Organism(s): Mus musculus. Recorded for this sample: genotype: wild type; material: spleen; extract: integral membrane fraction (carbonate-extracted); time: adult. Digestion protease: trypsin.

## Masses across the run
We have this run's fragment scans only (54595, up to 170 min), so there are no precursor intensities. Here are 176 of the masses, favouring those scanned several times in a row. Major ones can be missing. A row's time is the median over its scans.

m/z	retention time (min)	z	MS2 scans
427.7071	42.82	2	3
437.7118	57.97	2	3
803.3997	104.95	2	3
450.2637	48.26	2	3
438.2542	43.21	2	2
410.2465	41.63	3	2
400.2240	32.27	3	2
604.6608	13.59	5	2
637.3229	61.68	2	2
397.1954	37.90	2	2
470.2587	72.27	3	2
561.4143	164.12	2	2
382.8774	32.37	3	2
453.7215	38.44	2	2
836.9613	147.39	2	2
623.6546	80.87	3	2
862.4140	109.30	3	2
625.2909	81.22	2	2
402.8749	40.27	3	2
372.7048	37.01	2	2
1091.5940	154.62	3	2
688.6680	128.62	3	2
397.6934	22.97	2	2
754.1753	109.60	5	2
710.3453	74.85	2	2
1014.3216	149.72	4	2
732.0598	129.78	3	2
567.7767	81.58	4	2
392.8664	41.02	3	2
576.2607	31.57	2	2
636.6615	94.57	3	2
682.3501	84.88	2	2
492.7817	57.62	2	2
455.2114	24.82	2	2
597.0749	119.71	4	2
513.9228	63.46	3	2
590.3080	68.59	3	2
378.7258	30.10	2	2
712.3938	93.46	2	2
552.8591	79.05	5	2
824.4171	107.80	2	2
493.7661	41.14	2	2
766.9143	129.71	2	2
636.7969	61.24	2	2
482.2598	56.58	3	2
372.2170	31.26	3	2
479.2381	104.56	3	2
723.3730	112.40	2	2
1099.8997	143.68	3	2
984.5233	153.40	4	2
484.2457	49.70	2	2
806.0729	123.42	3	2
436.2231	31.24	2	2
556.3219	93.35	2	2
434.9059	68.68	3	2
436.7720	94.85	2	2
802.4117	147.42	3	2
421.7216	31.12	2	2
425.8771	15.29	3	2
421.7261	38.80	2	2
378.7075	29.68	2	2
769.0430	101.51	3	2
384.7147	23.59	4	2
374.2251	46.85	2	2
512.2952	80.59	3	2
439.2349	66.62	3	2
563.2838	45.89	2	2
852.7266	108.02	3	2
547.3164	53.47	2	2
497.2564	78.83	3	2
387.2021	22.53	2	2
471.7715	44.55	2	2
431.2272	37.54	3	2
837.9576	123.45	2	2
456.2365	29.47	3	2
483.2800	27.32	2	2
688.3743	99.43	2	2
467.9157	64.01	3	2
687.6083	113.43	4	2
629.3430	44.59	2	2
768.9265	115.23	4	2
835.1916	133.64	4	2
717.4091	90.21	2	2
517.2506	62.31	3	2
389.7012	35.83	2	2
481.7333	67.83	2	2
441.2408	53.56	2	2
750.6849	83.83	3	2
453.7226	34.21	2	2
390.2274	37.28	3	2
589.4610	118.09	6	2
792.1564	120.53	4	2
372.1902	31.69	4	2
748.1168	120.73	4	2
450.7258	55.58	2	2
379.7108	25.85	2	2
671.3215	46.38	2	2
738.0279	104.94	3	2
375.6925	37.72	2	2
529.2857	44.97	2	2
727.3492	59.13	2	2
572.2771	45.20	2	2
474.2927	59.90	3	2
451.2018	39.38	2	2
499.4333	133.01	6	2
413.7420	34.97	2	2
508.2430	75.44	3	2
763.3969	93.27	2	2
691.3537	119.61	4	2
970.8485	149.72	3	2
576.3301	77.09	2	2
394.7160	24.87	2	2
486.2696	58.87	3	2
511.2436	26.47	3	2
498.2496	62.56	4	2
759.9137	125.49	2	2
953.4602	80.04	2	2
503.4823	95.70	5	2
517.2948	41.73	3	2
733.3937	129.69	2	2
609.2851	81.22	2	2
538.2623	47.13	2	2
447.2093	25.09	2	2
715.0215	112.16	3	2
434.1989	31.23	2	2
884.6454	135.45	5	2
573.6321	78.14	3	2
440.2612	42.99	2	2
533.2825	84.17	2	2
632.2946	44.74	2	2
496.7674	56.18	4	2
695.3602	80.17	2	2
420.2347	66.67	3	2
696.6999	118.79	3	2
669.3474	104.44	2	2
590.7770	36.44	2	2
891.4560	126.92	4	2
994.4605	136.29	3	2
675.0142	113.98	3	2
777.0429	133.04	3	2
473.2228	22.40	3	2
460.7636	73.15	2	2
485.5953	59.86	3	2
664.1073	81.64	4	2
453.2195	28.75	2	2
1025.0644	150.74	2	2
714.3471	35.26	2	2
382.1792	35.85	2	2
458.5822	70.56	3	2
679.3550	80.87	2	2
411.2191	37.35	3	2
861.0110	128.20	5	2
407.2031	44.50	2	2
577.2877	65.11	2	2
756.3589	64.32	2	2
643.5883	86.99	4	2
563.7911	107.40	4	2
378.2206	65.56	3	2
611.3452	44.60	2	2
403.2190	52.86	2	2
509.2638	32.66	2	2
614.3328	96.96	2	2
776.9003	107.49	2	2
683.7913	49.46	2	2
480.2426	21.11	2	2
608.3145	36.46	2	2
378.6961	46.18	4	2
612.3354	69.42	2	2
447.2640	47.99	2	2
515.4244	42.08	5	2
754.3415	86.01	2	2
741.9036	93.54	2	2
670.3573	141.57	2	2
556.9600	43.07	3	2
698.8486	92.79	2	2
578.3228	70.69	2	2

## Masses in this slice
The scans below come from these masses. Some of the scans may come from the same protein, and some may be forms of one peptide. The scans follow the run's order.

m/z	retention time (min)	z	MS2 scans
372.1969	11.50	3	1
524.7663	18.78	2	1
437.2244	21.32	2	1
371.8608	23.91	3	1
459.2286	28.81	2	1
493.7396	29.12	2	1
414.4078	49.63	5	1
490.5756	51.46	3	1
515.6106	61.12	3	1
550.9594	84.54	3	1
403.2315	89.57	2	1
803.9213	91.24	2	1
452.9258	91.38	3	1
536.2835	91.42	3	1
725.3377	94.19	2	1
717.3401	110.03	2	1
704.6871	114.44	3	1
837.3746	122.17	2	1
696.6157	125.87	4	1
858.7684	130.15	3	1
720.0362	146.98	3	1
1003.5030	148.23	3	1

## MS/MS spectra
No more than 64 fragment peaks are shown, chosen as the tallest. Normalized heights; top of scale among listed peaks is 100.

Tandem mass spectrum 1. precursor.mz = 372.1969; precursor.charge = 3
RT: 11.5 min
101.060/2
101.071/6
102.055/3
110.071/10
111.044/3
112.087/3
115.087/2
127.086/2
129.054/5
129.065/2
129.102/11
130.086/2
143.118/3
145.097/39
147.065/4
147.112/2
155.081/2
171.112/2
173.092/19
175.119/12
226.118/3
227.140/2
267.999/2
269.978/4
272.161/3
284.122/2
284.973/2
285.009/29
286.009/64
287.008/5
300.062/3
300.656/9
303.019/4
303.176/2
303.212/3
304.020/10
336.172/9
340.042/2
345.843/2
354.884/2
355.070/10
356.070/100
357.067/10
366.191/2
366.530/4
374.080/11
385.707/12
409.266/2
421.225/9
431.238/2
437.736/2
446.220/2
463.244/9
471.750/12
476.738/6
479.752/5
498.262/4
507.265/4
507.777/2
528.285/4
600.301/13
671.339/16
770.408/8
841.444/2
Annotated peaks:
175.12 → y1 +R
303.21 → y2 +K
463.24 → y3 +C[Carbamidomethyl]
600.30 → y4 +H
300.66 → y4(2+)
671.34 → y5 +A
336.17 → y5(2+)
770.41 → y6 +V
385.71 → y6(2+)
841.44 → y7 +A
421.23 → y7(2+)
471.75 → y8(2+) +T
507.27 → y9(2+) +A
173.09 → b2 +TA
446.22 → y3-17
498.26 → y9-18(2+)
155.08 → b2-18
145.10 → a2
366.19 → precursor-18(3+)
272.16 → TAV internal
110.07 → Imm-H
112.09 → Imm-R-17
Possible sequences:
1. TATAVAHC[Carbamidomethyl]KR (99%)

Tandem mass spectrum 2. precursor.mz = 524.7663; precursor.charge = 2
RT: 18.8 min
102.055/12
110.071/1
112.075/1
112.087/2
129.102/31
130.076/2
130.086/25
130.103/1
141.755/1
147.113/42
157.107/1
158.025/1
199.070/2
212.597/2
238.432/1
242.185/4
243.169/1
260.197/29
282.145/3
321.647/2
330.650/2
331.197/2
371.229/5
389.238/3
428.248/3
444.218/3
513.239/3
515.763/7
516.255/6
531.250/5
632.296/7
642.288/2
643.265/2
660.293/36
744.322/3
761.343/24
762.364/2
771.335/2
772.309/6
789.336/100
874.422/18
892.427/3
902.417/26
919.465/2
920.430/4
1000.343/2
Annotated peaks:
147.11 → y1 +K
260.20 → y2 +L
389.24 → y3 +E
892.43 → y8
444.22 → b4
531.25 → b5 +S
660.29 → b6 +E
330.65 → b6(2+)
789.34 → b7 +E
902.42 → b8 +L
129.10 → y1-18
130.09 → y1-17
242.19 → y2-18
243.17 → y2-17
371.23 → y3-18
513.24 → b5-18
642.29 → b6-18
643.27 → b6-17
321.65 → b6-18(2+)
772.31 → b7-17
632.30 → a6
761.34 → a7
874.42 → a8
515.76 → precursor-18(2+)
516.26 → precursor-17(2+)
102.06 → Imm-E
112.09 → Imm-R-17
Possible sequences:
1. REASSEELK (99%)

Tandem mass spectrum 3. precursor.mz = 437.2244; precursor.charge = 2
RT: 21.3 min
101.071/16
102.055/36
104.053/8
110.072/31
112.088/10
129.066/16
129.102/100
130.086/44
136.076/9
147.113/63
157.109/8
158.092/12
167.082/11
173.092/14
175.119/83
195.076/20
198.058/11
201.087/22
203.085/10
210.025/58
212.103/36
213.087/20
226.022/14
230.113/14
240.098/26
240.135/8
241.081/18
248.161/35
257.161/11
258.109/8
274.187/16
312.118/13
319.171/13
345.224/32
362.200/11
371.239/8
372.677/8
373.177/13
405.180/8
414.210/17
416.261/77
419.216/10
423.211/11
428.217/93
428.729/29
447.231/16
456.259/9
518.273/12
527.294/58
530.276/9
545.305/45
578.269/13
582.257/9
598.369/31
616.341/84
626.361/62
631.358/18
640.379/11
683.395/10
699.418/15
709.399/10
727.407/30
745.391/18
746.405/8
Annotated peaks:
175.12 → y1 +R
274.19 → y2 +V
345.22 → y3 +A
416.26 → y4 +A
545.31 → y5 +E
616.34 → y6 +A
745.39 → y7 +E
258.11 → b2 +QE
157.11 → y1-18
158.09 → y1-17
257.16 → y2-17
527.29 → y5-18
240.10 → b2-18
241.08 → b2-17
312.12 → b3-17
582.26 → b6-18
101.07 → a1
230.11 → a2
428.22 → precursor-18(2+)
102.06 → Imm-E
112.09 → Imm-R-17
Possible sequences:
1. QEAEAAVR (99%)

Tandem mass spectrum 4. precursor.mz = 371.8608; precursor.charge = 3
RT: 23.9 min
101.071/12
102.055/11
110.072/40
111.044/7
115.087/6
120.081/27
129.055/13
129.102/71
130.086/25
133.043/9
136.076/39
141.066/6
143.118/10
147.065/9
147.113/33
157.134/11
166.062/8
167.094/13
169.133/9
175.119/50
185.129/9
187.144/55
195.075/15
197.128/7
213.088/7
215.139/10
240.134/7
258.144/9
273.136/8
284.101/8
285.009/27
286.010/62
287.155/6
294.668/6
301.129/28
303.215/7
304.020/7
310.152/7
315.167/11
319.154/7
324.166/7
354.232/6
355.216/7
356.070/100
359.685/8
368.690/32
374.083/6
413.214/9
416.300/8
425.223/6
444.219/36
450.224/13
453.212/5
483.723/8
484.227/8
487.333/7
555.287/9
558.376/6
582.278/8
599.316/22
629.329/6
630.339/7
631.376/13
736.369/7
Annotated peaks:
147.11 → y1 +K
413.21 → y3 +HE
599.32 → y5 +SV
736.37 → y6 +H
368.69 → y6(2+)
450.22 → y7(2+) +Y
215.14 → b2 +TL
129.10 → y1-18
130.09 → y1-17
258.14 → y2-18
359.69 → y6-18(2+)
197.13 → b2-18
187.14 → a2
324.17 → HSV internal
453.21 → SVHE internal
102.06 → Imm-E
110.07 → Imm-H
136.08 → Imm-Y
Possible sequences:
1. TLYHSVHEK (99%)

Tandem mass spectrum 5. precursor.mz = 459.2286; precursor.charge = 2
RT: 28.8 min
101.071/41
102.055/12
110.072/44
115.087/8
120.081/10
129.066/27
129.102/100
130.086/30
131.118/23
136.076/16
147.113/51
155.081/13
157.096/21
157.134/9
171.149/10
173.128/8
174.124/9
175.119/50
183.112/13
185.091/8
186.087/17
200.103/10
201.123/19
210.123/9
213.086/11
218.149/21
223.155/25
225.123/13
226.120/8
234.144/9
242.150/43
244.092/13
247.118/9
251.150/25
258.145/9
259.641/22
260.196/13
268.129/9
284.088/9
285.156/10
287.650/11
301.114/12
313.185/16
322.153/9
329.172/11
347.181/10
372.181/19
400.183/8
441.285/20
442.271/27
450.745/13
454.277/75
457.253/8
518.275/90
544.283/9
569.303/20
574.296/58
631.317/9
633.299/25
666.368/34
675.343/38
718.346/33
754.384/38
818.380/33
Annotated peaks:
175.12 → y1 +R
322.15 → y2 +M[Oxidation]
518.28 → y4 +PV
259.64 → y4(2+)
633.30 → y5 +D
818.38 → y7 +GQ
157.10 → b2 +VG
285.16 → b3 +Q
400.18 → b4 +D
454.28 → y4-64
569.30 → y5-64
372.18 → y6-18(2+)
754.38 → y7-64
268.13 → b3-17
129.10 → a2
301.11 → GQD internal
101.07 → Imm-Q
Possible sequences:
1. VGQDPVM[Oxidation]R (99%)

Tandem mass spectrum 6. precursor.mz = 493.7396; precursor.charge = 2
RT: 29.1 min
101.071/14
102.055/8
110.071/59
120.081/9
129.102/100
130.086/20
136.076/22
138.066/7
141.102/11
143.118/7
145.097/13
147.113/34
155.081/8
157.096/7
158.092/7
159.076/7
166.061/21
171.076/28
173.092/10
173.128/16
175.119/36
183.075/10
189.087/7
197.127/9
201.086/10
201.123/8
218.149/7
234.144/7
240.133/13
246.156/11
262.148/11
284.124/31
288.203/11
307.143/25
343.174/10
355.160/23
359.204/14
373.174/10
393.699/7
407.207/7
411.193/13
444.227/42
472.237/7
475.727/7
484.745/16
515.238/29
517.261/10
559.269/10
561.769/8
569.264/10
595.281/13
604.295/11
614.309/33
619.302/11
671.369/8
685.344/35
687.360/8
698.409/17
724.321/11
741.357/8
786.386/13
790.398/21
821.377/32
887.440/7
Annotated peaks:
147.11 → y1 +K
307.14 → y2 +C[Carbamidomethyl]
515.24 → y4 +AH
614.31 → y5 +V
685.34 → y6 +A
343.17 → y6(2+)
786.39 → y7 +T
393.70 → y7(2+)
201.09 → b2 +[Formyl]-TA
373.17 → b4 +TA
472.24 → b5 +V
129.10 → y1-18
130.09 → y1-17
183.08 → b2-18
284.12 → b3-18
355.16 → b4-18
102.06 → a1
173.09 → a2
110.07 → Imm-H
Possible sequences:
1. [Formyl]-TATAVAHC[Carbamidomethyl]K (85%)

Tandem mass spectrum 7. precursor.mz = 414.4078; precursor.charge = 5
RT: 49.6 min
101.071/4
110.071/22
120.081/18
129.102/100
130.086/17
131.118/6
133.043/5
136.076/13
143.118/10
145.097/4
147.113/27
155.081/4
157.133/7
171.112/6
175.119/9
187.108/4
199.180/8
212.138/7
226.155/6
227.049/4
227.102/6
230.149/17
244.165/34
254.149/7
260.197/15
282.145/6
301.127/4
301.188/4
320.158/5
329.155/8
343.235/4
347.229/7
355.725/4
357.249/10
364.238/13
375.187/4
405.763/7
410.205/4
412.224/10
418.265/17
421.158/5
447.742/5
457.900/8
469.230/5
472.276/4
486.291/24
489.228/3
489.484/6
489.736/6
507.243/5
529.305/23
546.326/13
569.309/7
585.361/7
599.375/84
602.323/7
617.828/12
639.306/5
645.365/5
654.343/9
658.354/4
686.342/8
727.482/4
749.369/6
Annotated peaks:
147.11 → y1 +K
260.20 → y2 +L
486.29 → y4 +PE
447.74 → y7(2+) +HRD
569.31 → y9(2+) +DK
617.83 → y10(2+) +P
412.22 → y10(3+)
457.90 → y11(3+) +H
421.16 → b3 +LC[Carbamidomethyl]M[Oxidation]
129.10 → y1-18
130.09 → y1-17
749.37 → PDKHRD internal
110.07 → Imm-H
133.04 → Imm-C(cam)
136.08 → Imm-Y
Possible sequences:
1. LC[Carbamidomethyl]M[Oxidation]LYHPDKHRDPELK (99%)
Probable co-eluting peptide: TKLELPK [z=2] - b2 230.15, y2 244.17, b3 343.24, y3 357.25, b4 472.28, b5 585.36, y5 599.38

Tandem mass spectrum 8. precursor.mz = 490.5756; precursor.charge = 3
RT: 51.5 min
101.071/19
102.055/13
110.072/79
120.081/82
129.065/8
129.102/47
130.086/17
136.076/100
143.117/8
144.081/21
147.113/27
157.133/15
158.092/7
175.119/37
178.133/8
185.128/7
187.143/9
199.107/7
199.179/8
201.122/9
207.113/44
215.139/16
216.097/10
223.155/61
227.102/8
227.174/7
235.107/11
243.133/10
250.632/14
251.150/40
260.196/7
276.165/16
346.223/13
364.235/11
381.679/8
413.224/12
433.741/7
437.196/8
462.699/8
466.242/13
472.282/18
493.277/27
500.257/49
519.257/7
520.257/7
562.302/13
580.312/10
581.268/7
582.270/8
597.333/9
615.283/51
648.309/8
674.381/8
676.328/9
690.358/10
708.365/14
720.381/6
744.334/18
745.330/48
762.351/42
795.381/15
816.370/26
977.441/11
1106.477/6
Annotated peaks:
175.12 → y1 +R
276.17 → y2 +T
413.22 → y3 +H
207.11 → y3(2+)
500.26 → y4 +S
250.63 → y4(2+)
615.28 → y5 +D
762.35 → y6 +F
381.68 → y6(2+)
977.44 → y8 +SQ
1106.48 → y9 +E
251.15 → b2 +HI
364.24 → b3 +L
493.28 → b4 +E
580.31 → b5 +S
708.37 → b6 +Q
648.31 → b11(2+)
158.09 → y1-17
744.33 → y6-18
745.33 → y6-17
437.20 → y7-17(2+)
346.22 → b3-18
562.30 → b5-18
690.36 → b6-18
223.16 → a2
199.18 → IL-28 internal
215.14 → LE-28 internal
216.10 → SQ internal
227.17 → IL internal
243.13 → LE internal
101.07 → Imm-Q
102.06 → Imm-E
110.07 → Imm-H
120.08 → Imm-F
Possible sequences:
1. HILESQFDSHTR (99%)

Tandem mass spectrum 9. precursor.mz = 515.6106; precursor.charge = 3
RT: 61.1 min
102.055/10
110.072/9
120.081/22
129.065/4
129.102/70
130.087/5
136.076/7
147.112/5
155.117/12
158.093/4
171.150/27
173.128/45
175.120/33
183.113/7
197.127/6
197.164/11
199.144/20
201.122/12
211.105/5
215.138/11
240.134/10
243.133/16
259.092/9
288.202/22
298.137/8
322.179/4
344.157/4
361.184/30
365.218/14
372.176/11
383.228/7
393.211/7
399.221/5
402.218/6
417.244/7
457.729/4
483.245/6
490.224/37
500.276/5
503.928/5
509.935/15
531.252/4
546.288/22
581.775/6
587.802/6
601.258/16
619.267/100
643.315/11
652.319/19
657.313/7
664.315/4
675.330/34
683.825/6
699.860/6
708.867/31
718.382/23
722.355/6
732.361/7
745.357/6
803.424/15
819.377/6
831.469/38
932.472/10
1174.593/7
Annotated peaks:
175.12 → y1 +R
288.20 → y2 +L
417.24 → y3 +E
546.29 → y4 +E
675.33 → y5 +E
803.42 → y6 +K
402.22 → y6(2+)
932.47 → y7 +E
1174.59 → y9 +EL
587.80 → y9(2+)
652.32 → y10(2+) +E
708.87 → y11(2+) +L
500.28 → b4
158.09 → y1-17
657.31 → y5-18
393.21 → y6-18(2+)
457.73 → y7-18(2+)
643.32 → y10-18(2+)
699.86 → y11-18(2+)
483.25 → b4-17
509.94 → precursor-17(3+)
372.18 → LEE internal
102.06 → Imm-E
Possible sequences:
1. KLEELEKEEELR (99%)

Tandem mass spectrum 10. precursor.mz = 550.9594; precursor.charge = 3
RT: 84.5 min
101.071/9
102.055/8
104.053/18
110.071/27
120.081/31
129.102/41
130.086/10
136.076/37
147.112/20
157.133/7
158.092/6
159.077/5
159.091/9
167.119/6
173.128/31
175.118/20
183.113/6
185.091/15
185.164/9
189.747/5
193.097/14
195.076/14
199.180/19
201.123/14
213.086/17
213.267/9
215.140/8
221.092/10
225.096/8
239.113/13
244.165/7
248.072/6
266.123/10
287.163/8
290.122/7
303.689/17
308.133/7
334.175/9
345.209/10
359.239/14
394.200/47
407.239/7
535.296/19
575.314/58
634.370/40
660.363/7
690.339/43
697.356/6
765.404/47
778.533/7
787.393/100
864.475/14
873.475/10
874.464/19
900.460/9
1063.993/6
Annotated peaks:
175.12 → y1 +R
359.24 → y3 +AL
575.31 → y5 +SE
690.34 → y6 +D
787.39 → y7 +P
394.20 → y7(2+)
407.24 → b4
535.30 → b5 +Q
634.37 → b6 +V
765.40 → b7 +M
864.48 → b8 +V
158.09 → y1-17
129.10 → a2
185.09 → PD-28 internal
213.09 → PD internal
266.12 → HQ internal
101.07 → Imm-Q
102.06 → Imm-E
104.05 → Imm-M
110.07 → Imm-H
Possible sequences:
1. GVLHQVMVPDSEALR (99%)

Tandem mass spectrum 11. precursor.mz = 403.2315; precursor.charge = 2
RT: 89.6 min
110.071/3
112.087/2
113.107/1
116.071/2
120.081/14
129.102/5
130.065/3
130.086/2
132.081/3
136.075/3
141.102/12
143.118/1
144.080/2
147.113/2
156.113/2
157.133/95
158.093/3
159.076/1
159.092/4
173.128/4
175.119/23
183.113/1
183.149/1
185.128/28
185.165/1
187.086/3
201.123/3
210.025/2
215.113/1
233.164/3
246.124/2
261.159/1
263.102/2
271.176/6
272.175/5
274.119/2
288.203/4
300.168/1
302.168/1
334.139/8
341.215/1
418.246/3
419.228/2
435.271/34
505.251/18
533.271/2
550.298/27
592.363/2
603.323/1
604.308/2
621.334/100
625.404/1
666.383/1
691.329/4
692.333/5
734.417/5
Annotated peaks:
175.12 → y1 +R
288.20 → y2 +I
435.27 → y3 +F
550.30 → y4 +D
621.33 → y5 +A
734.42 → y6 +L
185.13 → b2 +AL
158.09 → y1-17
271.18 → y2-17
418.25 → y3-17
533.27 → y4-17
603.32 → y5-18
604.31 → y5-17
302.17 → y5-18(2+)
157.13 → a2
233.16 → FI-28 internal
261.16 → FI internal
263.10 → DF internal
334.14 → ADF internal
112.09 → Imm-R-17
120.08 → Imm-F
Possible sequences:
1. ALADFIR (99%)

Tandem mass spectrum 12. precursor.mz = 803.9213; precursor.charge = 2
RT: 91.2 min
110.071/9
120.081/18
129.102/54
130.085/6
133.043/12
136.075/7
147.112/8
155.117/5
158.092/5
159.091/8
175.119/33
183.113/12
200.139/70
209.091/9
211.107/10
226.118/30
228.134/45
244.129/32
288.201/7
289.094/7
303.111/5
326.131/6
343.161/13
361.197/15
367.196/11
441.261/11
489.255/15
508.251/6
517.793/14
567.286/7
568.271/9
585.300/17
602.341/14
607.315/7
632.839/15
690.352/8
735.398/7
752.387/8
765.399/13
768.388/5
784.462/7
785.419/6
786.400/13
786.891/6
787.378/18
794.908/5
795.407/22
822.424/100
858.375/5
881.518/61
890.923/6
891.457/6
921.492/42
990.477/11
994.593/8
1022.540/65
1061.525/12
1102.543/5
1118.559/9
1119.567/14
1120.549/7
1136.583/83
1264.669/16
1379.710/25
Annotated peaks:
175.12 → y1 +R
361.20 → y2 +W
489.26 → y3 +Q
602.34 → y4 +L
765.40 → y5 +Y
822.42 → y6 +G
921.49 → y7 +V
1022.54 → y8 +T
1136.58 → y9 +N
1264.67 → y10 +K
632.84 → y10(2+)
1379.71 → y11 +D
690.35 → y11(2+)
228.13 → b2 +NL
343.16 → b3 +D
585.30 → b5 +KN
785.42 → b7 +TV
158.09 → y1-17
1118.56 → y9-18
1119.57 → y9-17
211.11 → b2-17
326.13 → b3-17
567.29 → b5-18
568.27 → b5-17
768.39 → b7-17
200.14 → a2
794.91 → precursor-18(2+)
795.41 → precursor-17(2+)
244.13 → DK internal
136.08 → Imm-Y
159.09 → Imm-W
Possible sequences:
1. NLDKNTVGYLQWR (99%)

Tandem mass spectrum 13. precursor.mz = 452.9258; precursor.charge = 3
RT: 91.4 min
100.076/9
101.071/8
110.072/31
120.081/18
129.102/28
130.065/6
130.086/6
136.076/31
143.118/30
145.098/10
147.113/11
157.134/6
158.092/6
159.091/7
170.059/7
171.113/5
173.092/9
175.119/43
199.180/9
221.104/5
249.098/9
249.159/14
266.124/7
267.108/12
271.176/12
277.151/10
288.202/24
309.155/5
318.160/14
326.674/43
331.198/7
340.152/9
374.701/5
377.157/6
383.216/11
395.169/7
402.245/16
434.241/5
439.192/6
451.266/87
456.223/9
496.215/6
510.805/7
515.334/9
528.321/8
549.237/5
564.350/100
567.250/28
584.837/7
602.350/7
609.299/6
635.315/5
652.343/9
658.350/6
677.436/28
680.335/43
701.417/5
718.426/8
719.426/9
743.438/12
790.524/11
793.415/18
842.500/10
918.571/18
Annotated peaks:
175.12 → y1 +R
288.20 → y2 +L
451.27 → y3 +Y
564.35 → y4 +I
677.44 → y5 +L
790.52 → y6 +L
918.57 → y7 +Q
528.32 → y8(2+) +H
173.09 → b2 +AT
439.19 → b4 +EH
567.25 → b5 +Q
680.34 → b6 +L
793.42 → b7 +L
158.09 → y1-17
271.18 → y2-17
434.24 → y3-17
549.24 → b5-18
145.10 → a2
652.34 → a6
249.10 → EH-18 internal
266.12 → HQ internal
267.11 → EH internal
377.16 → EHQ-18 internal
395.17 → EHQ internal
496.22 → TEHQ internal
101.07 → Imm-Q
110.07 → Imm-H
136.08 → Imm-Y
Possible sequences:
1. ATEHQLLIYLR (99%)

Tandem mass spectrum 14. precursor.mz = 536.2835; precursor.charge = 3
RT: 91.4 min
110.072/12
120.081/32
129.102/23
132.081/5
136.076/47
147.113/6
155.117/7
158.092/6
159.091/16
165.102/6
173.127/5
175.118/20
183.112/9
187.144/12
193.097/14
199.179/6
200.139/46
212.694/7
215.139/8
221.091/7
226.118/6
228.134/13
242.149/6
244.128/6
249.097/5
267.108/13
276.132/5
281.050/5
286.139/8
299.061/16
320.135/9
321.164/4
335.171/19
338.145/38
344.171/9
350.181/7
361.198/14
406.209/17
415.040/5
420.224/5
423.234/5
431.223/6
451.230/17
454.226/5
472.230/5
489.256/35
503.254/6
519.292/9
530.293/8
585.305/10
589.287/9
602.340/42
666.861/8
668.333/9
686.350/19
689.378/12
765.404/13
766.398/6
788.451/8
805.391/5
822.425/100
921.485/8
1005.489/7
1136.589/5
Same neutral mass as scan 12, in a different charge state and at about the same time. Shared peaks include that scan's y1, y2, y3, y4, y5, y6, y7 and y9.
Annotated peaks:
175.12 → y1 +R
361.20 → y2 +W
489.26 → y3 +Q
602.34 → y4 +L
765.40 → y5 +Y
822.43 → y6 +G
921.49 → y7 +V
1136.59 → y9 +NT
228.13 → b2 +NL
585.31 → b5 +DKN
686.35 → b6 +T
1005.49 → b9 +VGY
503.25 → b9(2+)
158.09 → y1-17
344.17 → y2-17
472.23 → y3-17
805.39 → y6-17
454.23 → b4-17
668.33 → b6-18
200.14 → a2
193.10 → GY-28 internal
221.09 → GY internal
242.15 → LQ internal
244.13 → DK internal
136.08 → Imm-Y
159.09 → Imm-W
Possible sequences:
1. NLDKNTVGYLQWR (99%)

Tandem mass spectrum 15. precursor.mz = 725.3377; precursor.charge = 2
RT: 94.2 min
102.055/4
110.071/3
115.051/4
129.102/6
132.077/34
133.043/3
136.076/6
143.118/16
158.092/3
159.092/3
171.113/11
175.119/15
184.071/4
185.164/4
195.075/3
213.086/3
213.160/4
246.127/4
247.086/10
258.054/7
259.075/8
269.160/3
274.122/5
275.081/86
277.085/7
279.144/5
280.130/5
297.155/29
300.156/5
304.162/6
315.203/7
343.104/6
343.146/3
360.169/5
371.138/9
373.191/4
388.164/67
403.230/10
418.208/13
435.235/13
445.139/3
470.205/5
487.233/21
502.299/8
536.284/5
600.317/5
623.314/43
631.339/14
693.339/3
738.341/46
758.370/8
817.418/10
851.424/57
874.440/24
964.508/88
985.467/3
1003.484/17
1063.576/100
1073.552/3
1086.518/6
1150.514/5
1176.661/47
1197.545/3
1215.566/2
Annotated peaks:
175.12 → y1 +R
304.16 → y2 +E
403.23 → y3 +V
502.30 → y4 +V
631.34 → y5 +E
817.42 → y6 +W
874.44 → y7 +G
1003.48 → y8 +E
1150.51 → y9 +M[Oxidation]
171.11 → b2 +GL
300.16 → b3 +E
158.09 → y1-17
985.47 → y8-18
1086.52 → y9-64
1215.57 → y10-64
143.12 → a2
693.34 → precursor-64(2+)
102.06 → Imm-E
159.09 → Imm-W
Possible sequences:
1. GLEM[Oxidation]EGWEVVER (99%)

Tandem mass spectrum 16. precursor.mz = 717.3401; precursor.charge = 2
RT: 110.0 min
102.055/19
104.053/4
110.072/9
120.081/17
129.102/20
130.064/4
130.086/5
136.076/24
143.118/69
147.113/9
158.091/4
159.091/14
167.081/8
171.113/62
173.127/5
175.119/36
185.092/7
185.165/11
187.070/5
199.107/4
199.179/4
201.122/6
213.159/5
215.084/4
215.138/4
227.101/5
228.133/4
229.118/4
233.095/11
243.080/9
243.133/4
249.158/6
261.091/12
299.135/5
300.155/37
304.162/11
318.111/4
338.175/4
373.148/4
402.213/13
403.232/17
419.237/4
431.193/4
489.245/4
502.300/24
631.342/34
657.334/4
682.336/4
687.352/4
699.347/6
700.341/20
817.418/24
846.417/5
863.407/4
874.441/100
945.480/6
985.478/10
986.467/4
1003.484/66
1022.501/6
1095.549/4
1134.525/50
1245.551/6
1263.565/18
Relative to scan 15, this peptide measures about 16.00 Da lighter. Shared peaks include scan 15's y1, y2, y3, y4, y5, y6, y7 and y8. Moved by the same mass: scan 15's y9 to 1134.53.
Annotated peaks:
175.12 → y1 +R
304.16 → y2 +E
403.23 → y3 +V
502.30 → y4 +V
631.34 → y5 +E
817.42 → y6 +W
874.44 → y7 +G
1003.48 → y8 +E
1134.53 → y9 +M
1263.57 → y10 +E
171.11 → b2 +GL
300.16 → b3 +E
431.19 → b4 +M
158.09 → y1-17
985.48 → y8-18
986.47 → y8-17
1245.55 → y10-18
143.12 → a2
187.07 → EG internal
201.12 → EV-28 internal
215.14 → LE-28 internal
229.12 → EV internal
233.10 → EM-28 internal
243.08 → EM-18 internal
243.13 → LE internal
261.09 → EM internal
318.11 → MEG internal
373.15 → EGW internal
102.06 → Imm-E
104.05 → Imm-M
159.09 → Imm-W
Possible sequences:
1. GLEMEGWEVVER (99%)

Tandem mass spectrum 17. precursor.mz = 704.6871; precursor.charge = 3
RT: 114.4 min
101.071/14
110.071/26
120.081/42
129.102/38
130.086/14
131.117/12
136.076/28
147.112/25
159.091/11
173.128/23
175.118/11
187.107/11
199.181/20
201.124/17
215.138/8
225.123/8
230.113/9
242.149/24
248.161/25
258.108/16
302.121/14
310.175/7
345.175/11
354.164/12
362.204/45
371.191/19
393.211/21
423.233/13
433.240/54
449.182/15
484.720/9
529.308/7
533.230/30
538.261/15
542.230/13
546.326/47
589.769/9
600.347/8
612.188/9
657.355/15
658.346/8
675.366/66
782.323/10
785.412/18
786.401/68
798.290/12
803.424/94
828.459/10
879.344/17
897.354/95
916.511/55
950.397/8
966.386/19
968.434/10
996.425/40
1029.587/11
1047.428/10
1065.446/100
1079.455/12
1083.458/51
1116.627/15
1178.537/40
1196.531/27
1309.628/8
Annotated peaks:
147.11 → y1 +K
248.16 → y2 +T
362.20 → y3 +N
433.24 → y4 +A
546.33 → y5 +L
675.37 → y6 +E
803.42 → y7 +Q
916.51 → y8 +I
1029.59 → y9 +L
1116.63 → y10 +S
187.11 → b2 +VS
423.23 → b4 +VH
538.26 → b5 +D
782.32 → b7 +ED
897.35 → b8 +D
449.18 → b8(2+)
996.43 → b9 +V
1083.46 → b10 +S
542.23 → b10(2+)
1196.53 → b11 +L
1309.63 → b12 +I
129.10 → y1-18
130.09 → y1-17
345.18 → y3-17
657.36 → y6-18
658.35 → y6-17
785.41 → y7-18
786.40 → y7-17
393.21 → y7-18(2+)
879.34 → b8-18
1065.45 → b10-18
533.23 → b10-18(2+)
1178.54 → b11-18
589.77 → b11-18(2+)
968.43 → a9
173.13 → SL-28 internal
201.12 → SL internal
230.11 → QE-28 internal
242.15 → IQ internal
258.11 → QE internal
371.19 → IQE internal
101.07 → Imm-Q
110.07 → Imm-H
Possible sequences:
1. VSVHDEDDVSLIQELANTK (99%)

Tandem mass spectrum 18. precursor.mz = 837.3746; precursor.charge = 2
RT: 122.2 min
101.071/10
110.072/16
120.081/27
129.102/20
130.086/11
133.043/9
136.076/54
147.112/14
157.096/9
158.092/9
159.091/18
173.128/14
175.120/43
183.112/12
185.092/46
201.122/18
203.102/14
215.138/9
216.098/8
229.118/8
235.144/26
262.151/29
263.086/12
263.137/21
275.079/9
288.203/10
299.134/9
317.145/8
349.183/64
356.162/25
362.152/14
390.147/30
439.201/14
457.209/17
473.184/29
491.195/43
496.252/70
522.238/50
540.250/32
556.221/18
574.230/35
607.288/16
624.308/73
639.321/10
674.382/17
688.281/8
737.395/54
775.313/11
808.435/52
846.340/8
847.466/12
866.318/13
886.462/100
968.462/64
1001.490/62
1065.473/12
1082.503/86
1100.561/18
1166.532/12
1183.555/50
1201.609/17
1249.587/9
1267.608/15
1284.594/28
Annotated peaks:
175.12 → y1 +R
262.15 → y2 +S
349.18 → y3 +S
496.25 → y4 +F
624.31 → y5 +Q
737.40 → y6 +L
808.44 → y7 +A
968.46 → y8 +C[Carbamidomethyl]
1082.50 → y9 +N
1183.56 → y10 +T
1284.59 → y11 +T
390.15 → b3 +C[Pyro-carbamidomethyl]FV
491.20 → b4 +T
866.32 → b7 +TNC[Carbamidomethyl]
158.09 → y1-17
607.29 → y5-17
1065.47 → y9-17
1166.53 → y10-17
473.18 → b4-18
574.23 → b5-18
688.28 → b6-18
263.09 → a2
362.15 → a3
173.13 → VT-28 internal
183.11 → VT-18 internal
185.09 → TT-18 internal
201.12 → VT internal
203.10 → TT internal
216.10 → TN internal
275.08 → NC[Carbamidomethyl] internal
299.13 → TTN-18 internal
317.15 → TTN internal
101.07 → Imm-Q
120.08 → Imm-F
133.04 → Imm-C(cam)
Possible sequences:
1. C[Pyro-carbamidomethyl]FVTTNC[Carbamidomethyl]ALQFSSR (70%)

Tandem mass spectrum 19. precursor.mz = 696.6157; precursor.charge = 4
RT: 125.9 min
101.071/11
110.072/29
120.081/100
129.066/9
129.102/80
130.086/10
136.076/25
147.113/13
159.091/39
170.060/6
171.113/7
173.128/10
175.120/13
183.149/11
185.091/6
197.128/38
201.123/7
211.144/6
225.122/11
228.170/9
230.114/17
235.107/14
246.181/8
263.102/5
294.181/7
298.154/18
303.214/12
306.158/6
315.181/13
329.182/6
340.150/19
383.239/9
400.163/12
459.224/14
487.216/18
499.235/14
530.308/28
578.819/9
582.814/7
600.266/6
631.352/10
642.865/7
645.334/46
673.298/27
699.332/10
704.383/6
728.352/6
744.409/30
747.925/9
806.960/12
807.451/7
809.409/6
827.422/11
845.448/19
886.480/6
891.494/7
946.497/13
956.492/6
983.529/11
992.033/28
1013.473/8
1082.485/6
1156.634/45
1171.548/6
Annotated peaks:
147.11 → y1 +K
246.18 → y2 +V
383.24 → y3 +H
530.31 → y4 +F
645.33 → y5 +D
744.41 → y6 +V
845.45 → y7 +T
946.50 → y8 +T
1156.63 → y10 +PL
578.82 → y10(2+)
642.87 → y11(2+) +K
806.96 → y14(2+) +TQV
992.03 → y18(2+)
704.38 → y19(3+) +K
225.12 → b2 +[Gln->pyro-Glu]-QI
340.15 → b3 +D
487.22 → b4 +F
673.30 → b5 +W
1013.47 → b8 +KPD
1171.55 → b10 +SA
129.10 → y1-18
130.09 → y1-17
228.17 → y2-18
747.93 → y13-17(2+)
983.53 → y18-17(2+)
1082.49 → b9-18
197.13 → a2
459.22 → a4
173.13 → TV-28 internal
183.15 → PL-28 internal
201.12 → TV internal
211.14 → PL internal
230.11 → TQ internal
235.11 → DF-28 internal
263.10 → DF internal
315.18 → WK internal
329.18 → TQV internal
400.16 → DFH internal
101.07 → Imm-Q
110.07 → Imm-H
120.08 → Imm-F
159.09 → Imm-W
Possible sequences:
1. [Gln->pyro-Glu]-QIDFWKPDSATQVKPLTTVDFHVK (99%)

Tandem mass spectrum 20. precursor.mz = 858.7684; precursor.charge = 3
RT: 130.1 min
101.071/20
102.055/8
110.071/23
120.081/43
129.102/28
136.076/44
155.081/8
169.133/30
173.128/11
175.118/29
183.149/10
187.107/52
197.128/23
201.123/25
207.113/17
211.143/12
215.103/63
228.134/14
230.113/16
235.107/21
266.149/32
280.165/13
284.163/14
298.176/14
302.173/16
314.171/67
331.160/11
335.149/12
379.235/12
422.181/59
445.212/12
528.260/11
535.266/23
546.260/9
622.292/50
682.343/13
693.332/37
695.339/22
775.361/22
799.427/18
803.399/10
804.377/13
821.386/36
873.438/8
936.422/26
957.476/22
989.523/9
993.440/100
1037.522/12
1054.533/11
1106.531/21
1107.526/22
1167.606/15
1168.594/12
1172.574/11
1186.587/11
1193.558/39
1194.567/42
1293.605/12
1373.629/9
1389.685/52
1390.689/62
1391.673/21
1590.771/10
Annotated peaks:
175.12 → y1 +R
335.15 → y2 +C[Carbamidomethyl]
422.18 → y3 +S
535.27 → y4 +I
622.29 → y5 +S
693.33 → y6 +A
821.39 → y7 +Q
936.42 → y8 +D
993.44 → y9 +G
1106.53 → y10 +L
1193.56 → y11 +S
1389.69 → y13 +PV
695.34 → y13(2+)
215.10 → b2 +DV
314.17 → b3 +V
445.21 → b4 +M
546.26 → b5 +T
775.36 → b7 +QT
804.38 → y7-17
1054.53 → b10-18
1167.61 → b11-18
1168.59 → b11-17
187.11 → a2
169.13 → PV-28 internal
173.13 → LS-28 internal
183.15 → PL-28 internal
197.13 → PV internal
201.12 → LS internal
211.14 → PL internal
230.11 → TQ internal
266.15 → PVS-18 internal
280.17 → PLS-18 internal
284.16 → PVS internal
298.18 → PLS internal
331.16 → TQT internal
101.07 → Imm-Q
1107.53 → y10 13C
1194.57 → y11 13C
1390.69 → y13 13C
Possible sequences:
1. DVVMTQTPLSLPVSLGDQASISC[Carbamidomethyl]R (99%)

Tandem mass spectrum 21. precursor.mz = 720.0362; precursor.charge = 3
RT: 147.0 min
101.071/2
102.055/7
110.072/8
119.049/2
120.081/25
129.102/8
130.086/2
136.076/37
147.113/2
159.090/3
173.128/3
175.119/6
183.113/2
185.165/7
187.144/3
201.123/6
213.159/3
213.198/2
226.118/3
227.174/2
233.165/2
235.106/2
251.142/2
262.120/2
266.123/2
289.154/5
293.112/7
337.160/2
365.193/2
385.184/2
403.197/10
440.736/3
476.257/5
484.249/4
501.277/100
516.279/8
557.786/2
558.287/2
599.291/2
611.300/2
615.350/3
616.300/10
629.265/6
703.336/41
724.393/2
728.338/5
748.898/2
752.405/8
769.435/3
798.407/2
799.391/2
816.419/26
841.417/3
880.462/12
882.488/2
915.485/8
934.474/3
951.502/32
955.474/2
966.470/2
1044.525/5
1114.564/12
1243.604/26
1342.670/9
Annotated peaks:
175.12 → y1 +R
501.28 → y4 +PQT
251.14 → y4(2+)
616.30 → y5 +D
703.34 → y6 +S
816.42 → y7 +L
915.49 → y8 +V
1044.53 → y9 +E
289.15 → b2 +[Formyl]-LF
403.20 → b3 +N
516.28 → b4 +L
615.35 → b5 +V
752.41 → b6 +H
880.46 → b7 +Q
440.74 → b7(2+)
951.50 → b8 +A
476.26 → b8(2+)
1114.56 → b9 +Y
557.79 → b9(2+)
1243.60 → b10 +E
1342.67 → b11 +V
484.25 → y4-17
798.41 → y7-18
799.39 → y7-17
385.18 → b3-18
934.47 → b8-17
173.13 → LS-28 internal
183.11 → LS-18 internal
185.17 → LV-28 internal
201.12 → LS internal
213.16 → LV internal
226.12 → PQ internal
235.11 → AY internal
262.12 → FN internal
266.12 → HQ internal
293.11 → YE internal
337.16 → HQA internal
365.19 → VHQ internal
101.07 → Imm-Q
102.06 → Imm-E
110.07 → Imm-H
120.08 → Imm-F
136.08 → Imm-Y
558.29 → b9(2+) 13C
Possible sequences:
1. [Formyl]-LFNLVHQAYEVLSDPQTR (85%)

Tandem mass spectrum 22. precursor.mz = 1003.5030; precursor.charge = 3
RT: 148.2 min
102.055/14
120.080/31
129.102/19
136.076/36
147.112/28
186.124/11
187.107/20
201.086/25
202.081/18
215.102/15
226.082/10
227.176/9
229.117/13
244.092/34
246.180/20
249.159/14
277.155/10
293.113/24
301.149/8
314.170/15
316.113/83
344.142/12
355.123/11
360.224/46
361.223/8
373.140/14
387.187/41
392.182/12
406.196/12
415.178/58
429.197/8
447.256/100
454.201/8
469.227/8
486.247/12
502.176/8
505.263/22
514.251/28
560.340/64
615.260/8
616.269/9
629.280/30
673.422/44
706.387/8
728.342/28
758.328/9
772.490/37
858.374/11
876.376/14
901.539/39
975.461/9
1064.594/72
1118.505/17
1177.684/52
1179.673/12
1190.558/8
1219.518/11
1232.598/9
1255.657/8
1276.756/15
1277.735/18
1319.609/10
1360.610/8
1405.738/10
Annotated peaks:
147.11 → y1 +K
246.18 → y2 +V
360.22 → y3 +N
447.26 → y4 +S
560.34 → y5 +I
673.42 → y6 +L
772.49 → y7 +V
901.54 → y8 +E
1064.59 → y9 +Y
1177.68 → y10 +L
1276.76 → y11 +V
201.09 → b2 +AE
316.11 → b3 +D
415.18 → b4 +V
514.25 → b5 +V
629.28 → b6 +D
728.34 → b7 +V
1118.51 → b10 +ENF
1360.61 → b12 +LE
129.10 → y1-18
387.19 → a4
187.11 → DV-28 internal
202.08 → SN internal
215.10 → DV internal
226.08 → EN-18 internal
227.18 → LI internal
229.12 → VE internal
244.09 → EN internal
249.16 → LY-28 internal
277.16 → LY internal
293.11 → YE internal
301.15 → SNV internal
314.17 → DVV internal
344.14 → EDV internal
392.18 → YEV internal
406.20 → LYE internal
429.20 → DVVD internal
502.18 → EENE internal
505.26 → EVLY internal
102.06 → Imm-E
120.08 → Imm-F
136.08 → Imm-Y
Possible sequences:
1. AEDVVDVENFLEENEVLYEVLISNVK (99%)

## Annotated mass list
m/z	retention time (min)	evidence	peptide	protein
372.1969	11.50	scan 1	TATAVAHC[Carbamidomethyl]KR	Rps16
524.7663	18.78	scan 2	REASSEELK	Dnajc11
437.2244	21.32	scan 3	QEAEAAVR	Dnajc11
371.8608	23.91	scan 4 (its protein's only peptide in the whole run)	TLYHSVHEK	Ethe1 (rests on one peptide)
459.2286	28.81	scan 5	VGQDPVM[Oxidation]R	Ssbp1
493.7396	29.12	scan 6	[Formyl]-TATAVAHC[Carbamidomethyl]K	Rps16
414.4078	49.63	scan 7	LC[Carbamidomethyl]M[Oxidation]LYHPDKHRDPELK	Dnajc11
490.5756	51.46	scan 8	HILESQFDSHTR	Cpb1
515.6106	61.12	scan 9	KLEELEKEEELR	Gtpbp4
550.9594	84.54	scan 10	GVLHQVMVPDSEALR	Dnajc11
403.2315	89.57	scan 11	ALADFIR	Cpb1
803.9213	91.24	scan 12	NLDKNTVGYLQWR	Dnajc11
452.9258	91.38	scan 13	ATEHQLLIYLR	Tbxa2r
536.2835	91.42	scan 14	NLDKNTVGYLQWR	Dnajc11
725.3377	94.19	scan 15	GLEM[Oxidation]EGWEVVER	Dnajc11
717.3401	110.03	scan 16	GLEMEGWEVVER	Dnajc11
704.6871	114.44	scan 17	VSVHDEDDVSLIQELANTK	Cpb1
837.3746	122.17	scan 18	C[Pyro-carbamidomethyl]FVTTNC[Carbamidomethyl]ALQFSSR (uncertain)	Dnajc11, if the peptide is right
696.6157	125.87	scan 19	[Gln->pyro-Glu]-QIDFWKPDSATQVKPLTTVDFHVK	Cpb1
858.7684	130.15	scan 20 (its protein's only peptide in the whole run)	DVVMTQTPLSLPVSLGDQASISC[Carbamidomethyl]R	Ig kappa chain V-II region 26-10 (P01631) (rests on one peptide)
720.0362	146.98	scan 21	[Formyl]-LFNLVHQAYEVLSDPQTR	Dnajc11
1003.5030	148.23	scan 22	AEDVVDVENFLEENEVLYEVLISNVK	Cpb1

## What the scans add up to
- Scans 1 and 6: 2 peptides of Small ribosomal subunit protein uS9 (Rps16, P14131). These scans cover residues 18-27 of its 146 residues.
- Scans 2, 3, 7, 10, 12, 14, 15, 16 and 21: 7 peptides of DnaJ homolog subfamily C member 11 (Dnajc11, Q5U458). These scans cover residues 23-31, 37-52, 58-75, 85-96, 261-273, 436-443 and 533-547 of its 559 residues. Scan 18 may belong here too.
- Scans 8, 11, 17, 19 and 22: 5 peptides of Carboxypeptidase B (Cpb1, B2RS76). These scans cover residues 28-108 and 283-289 of its 415 residues.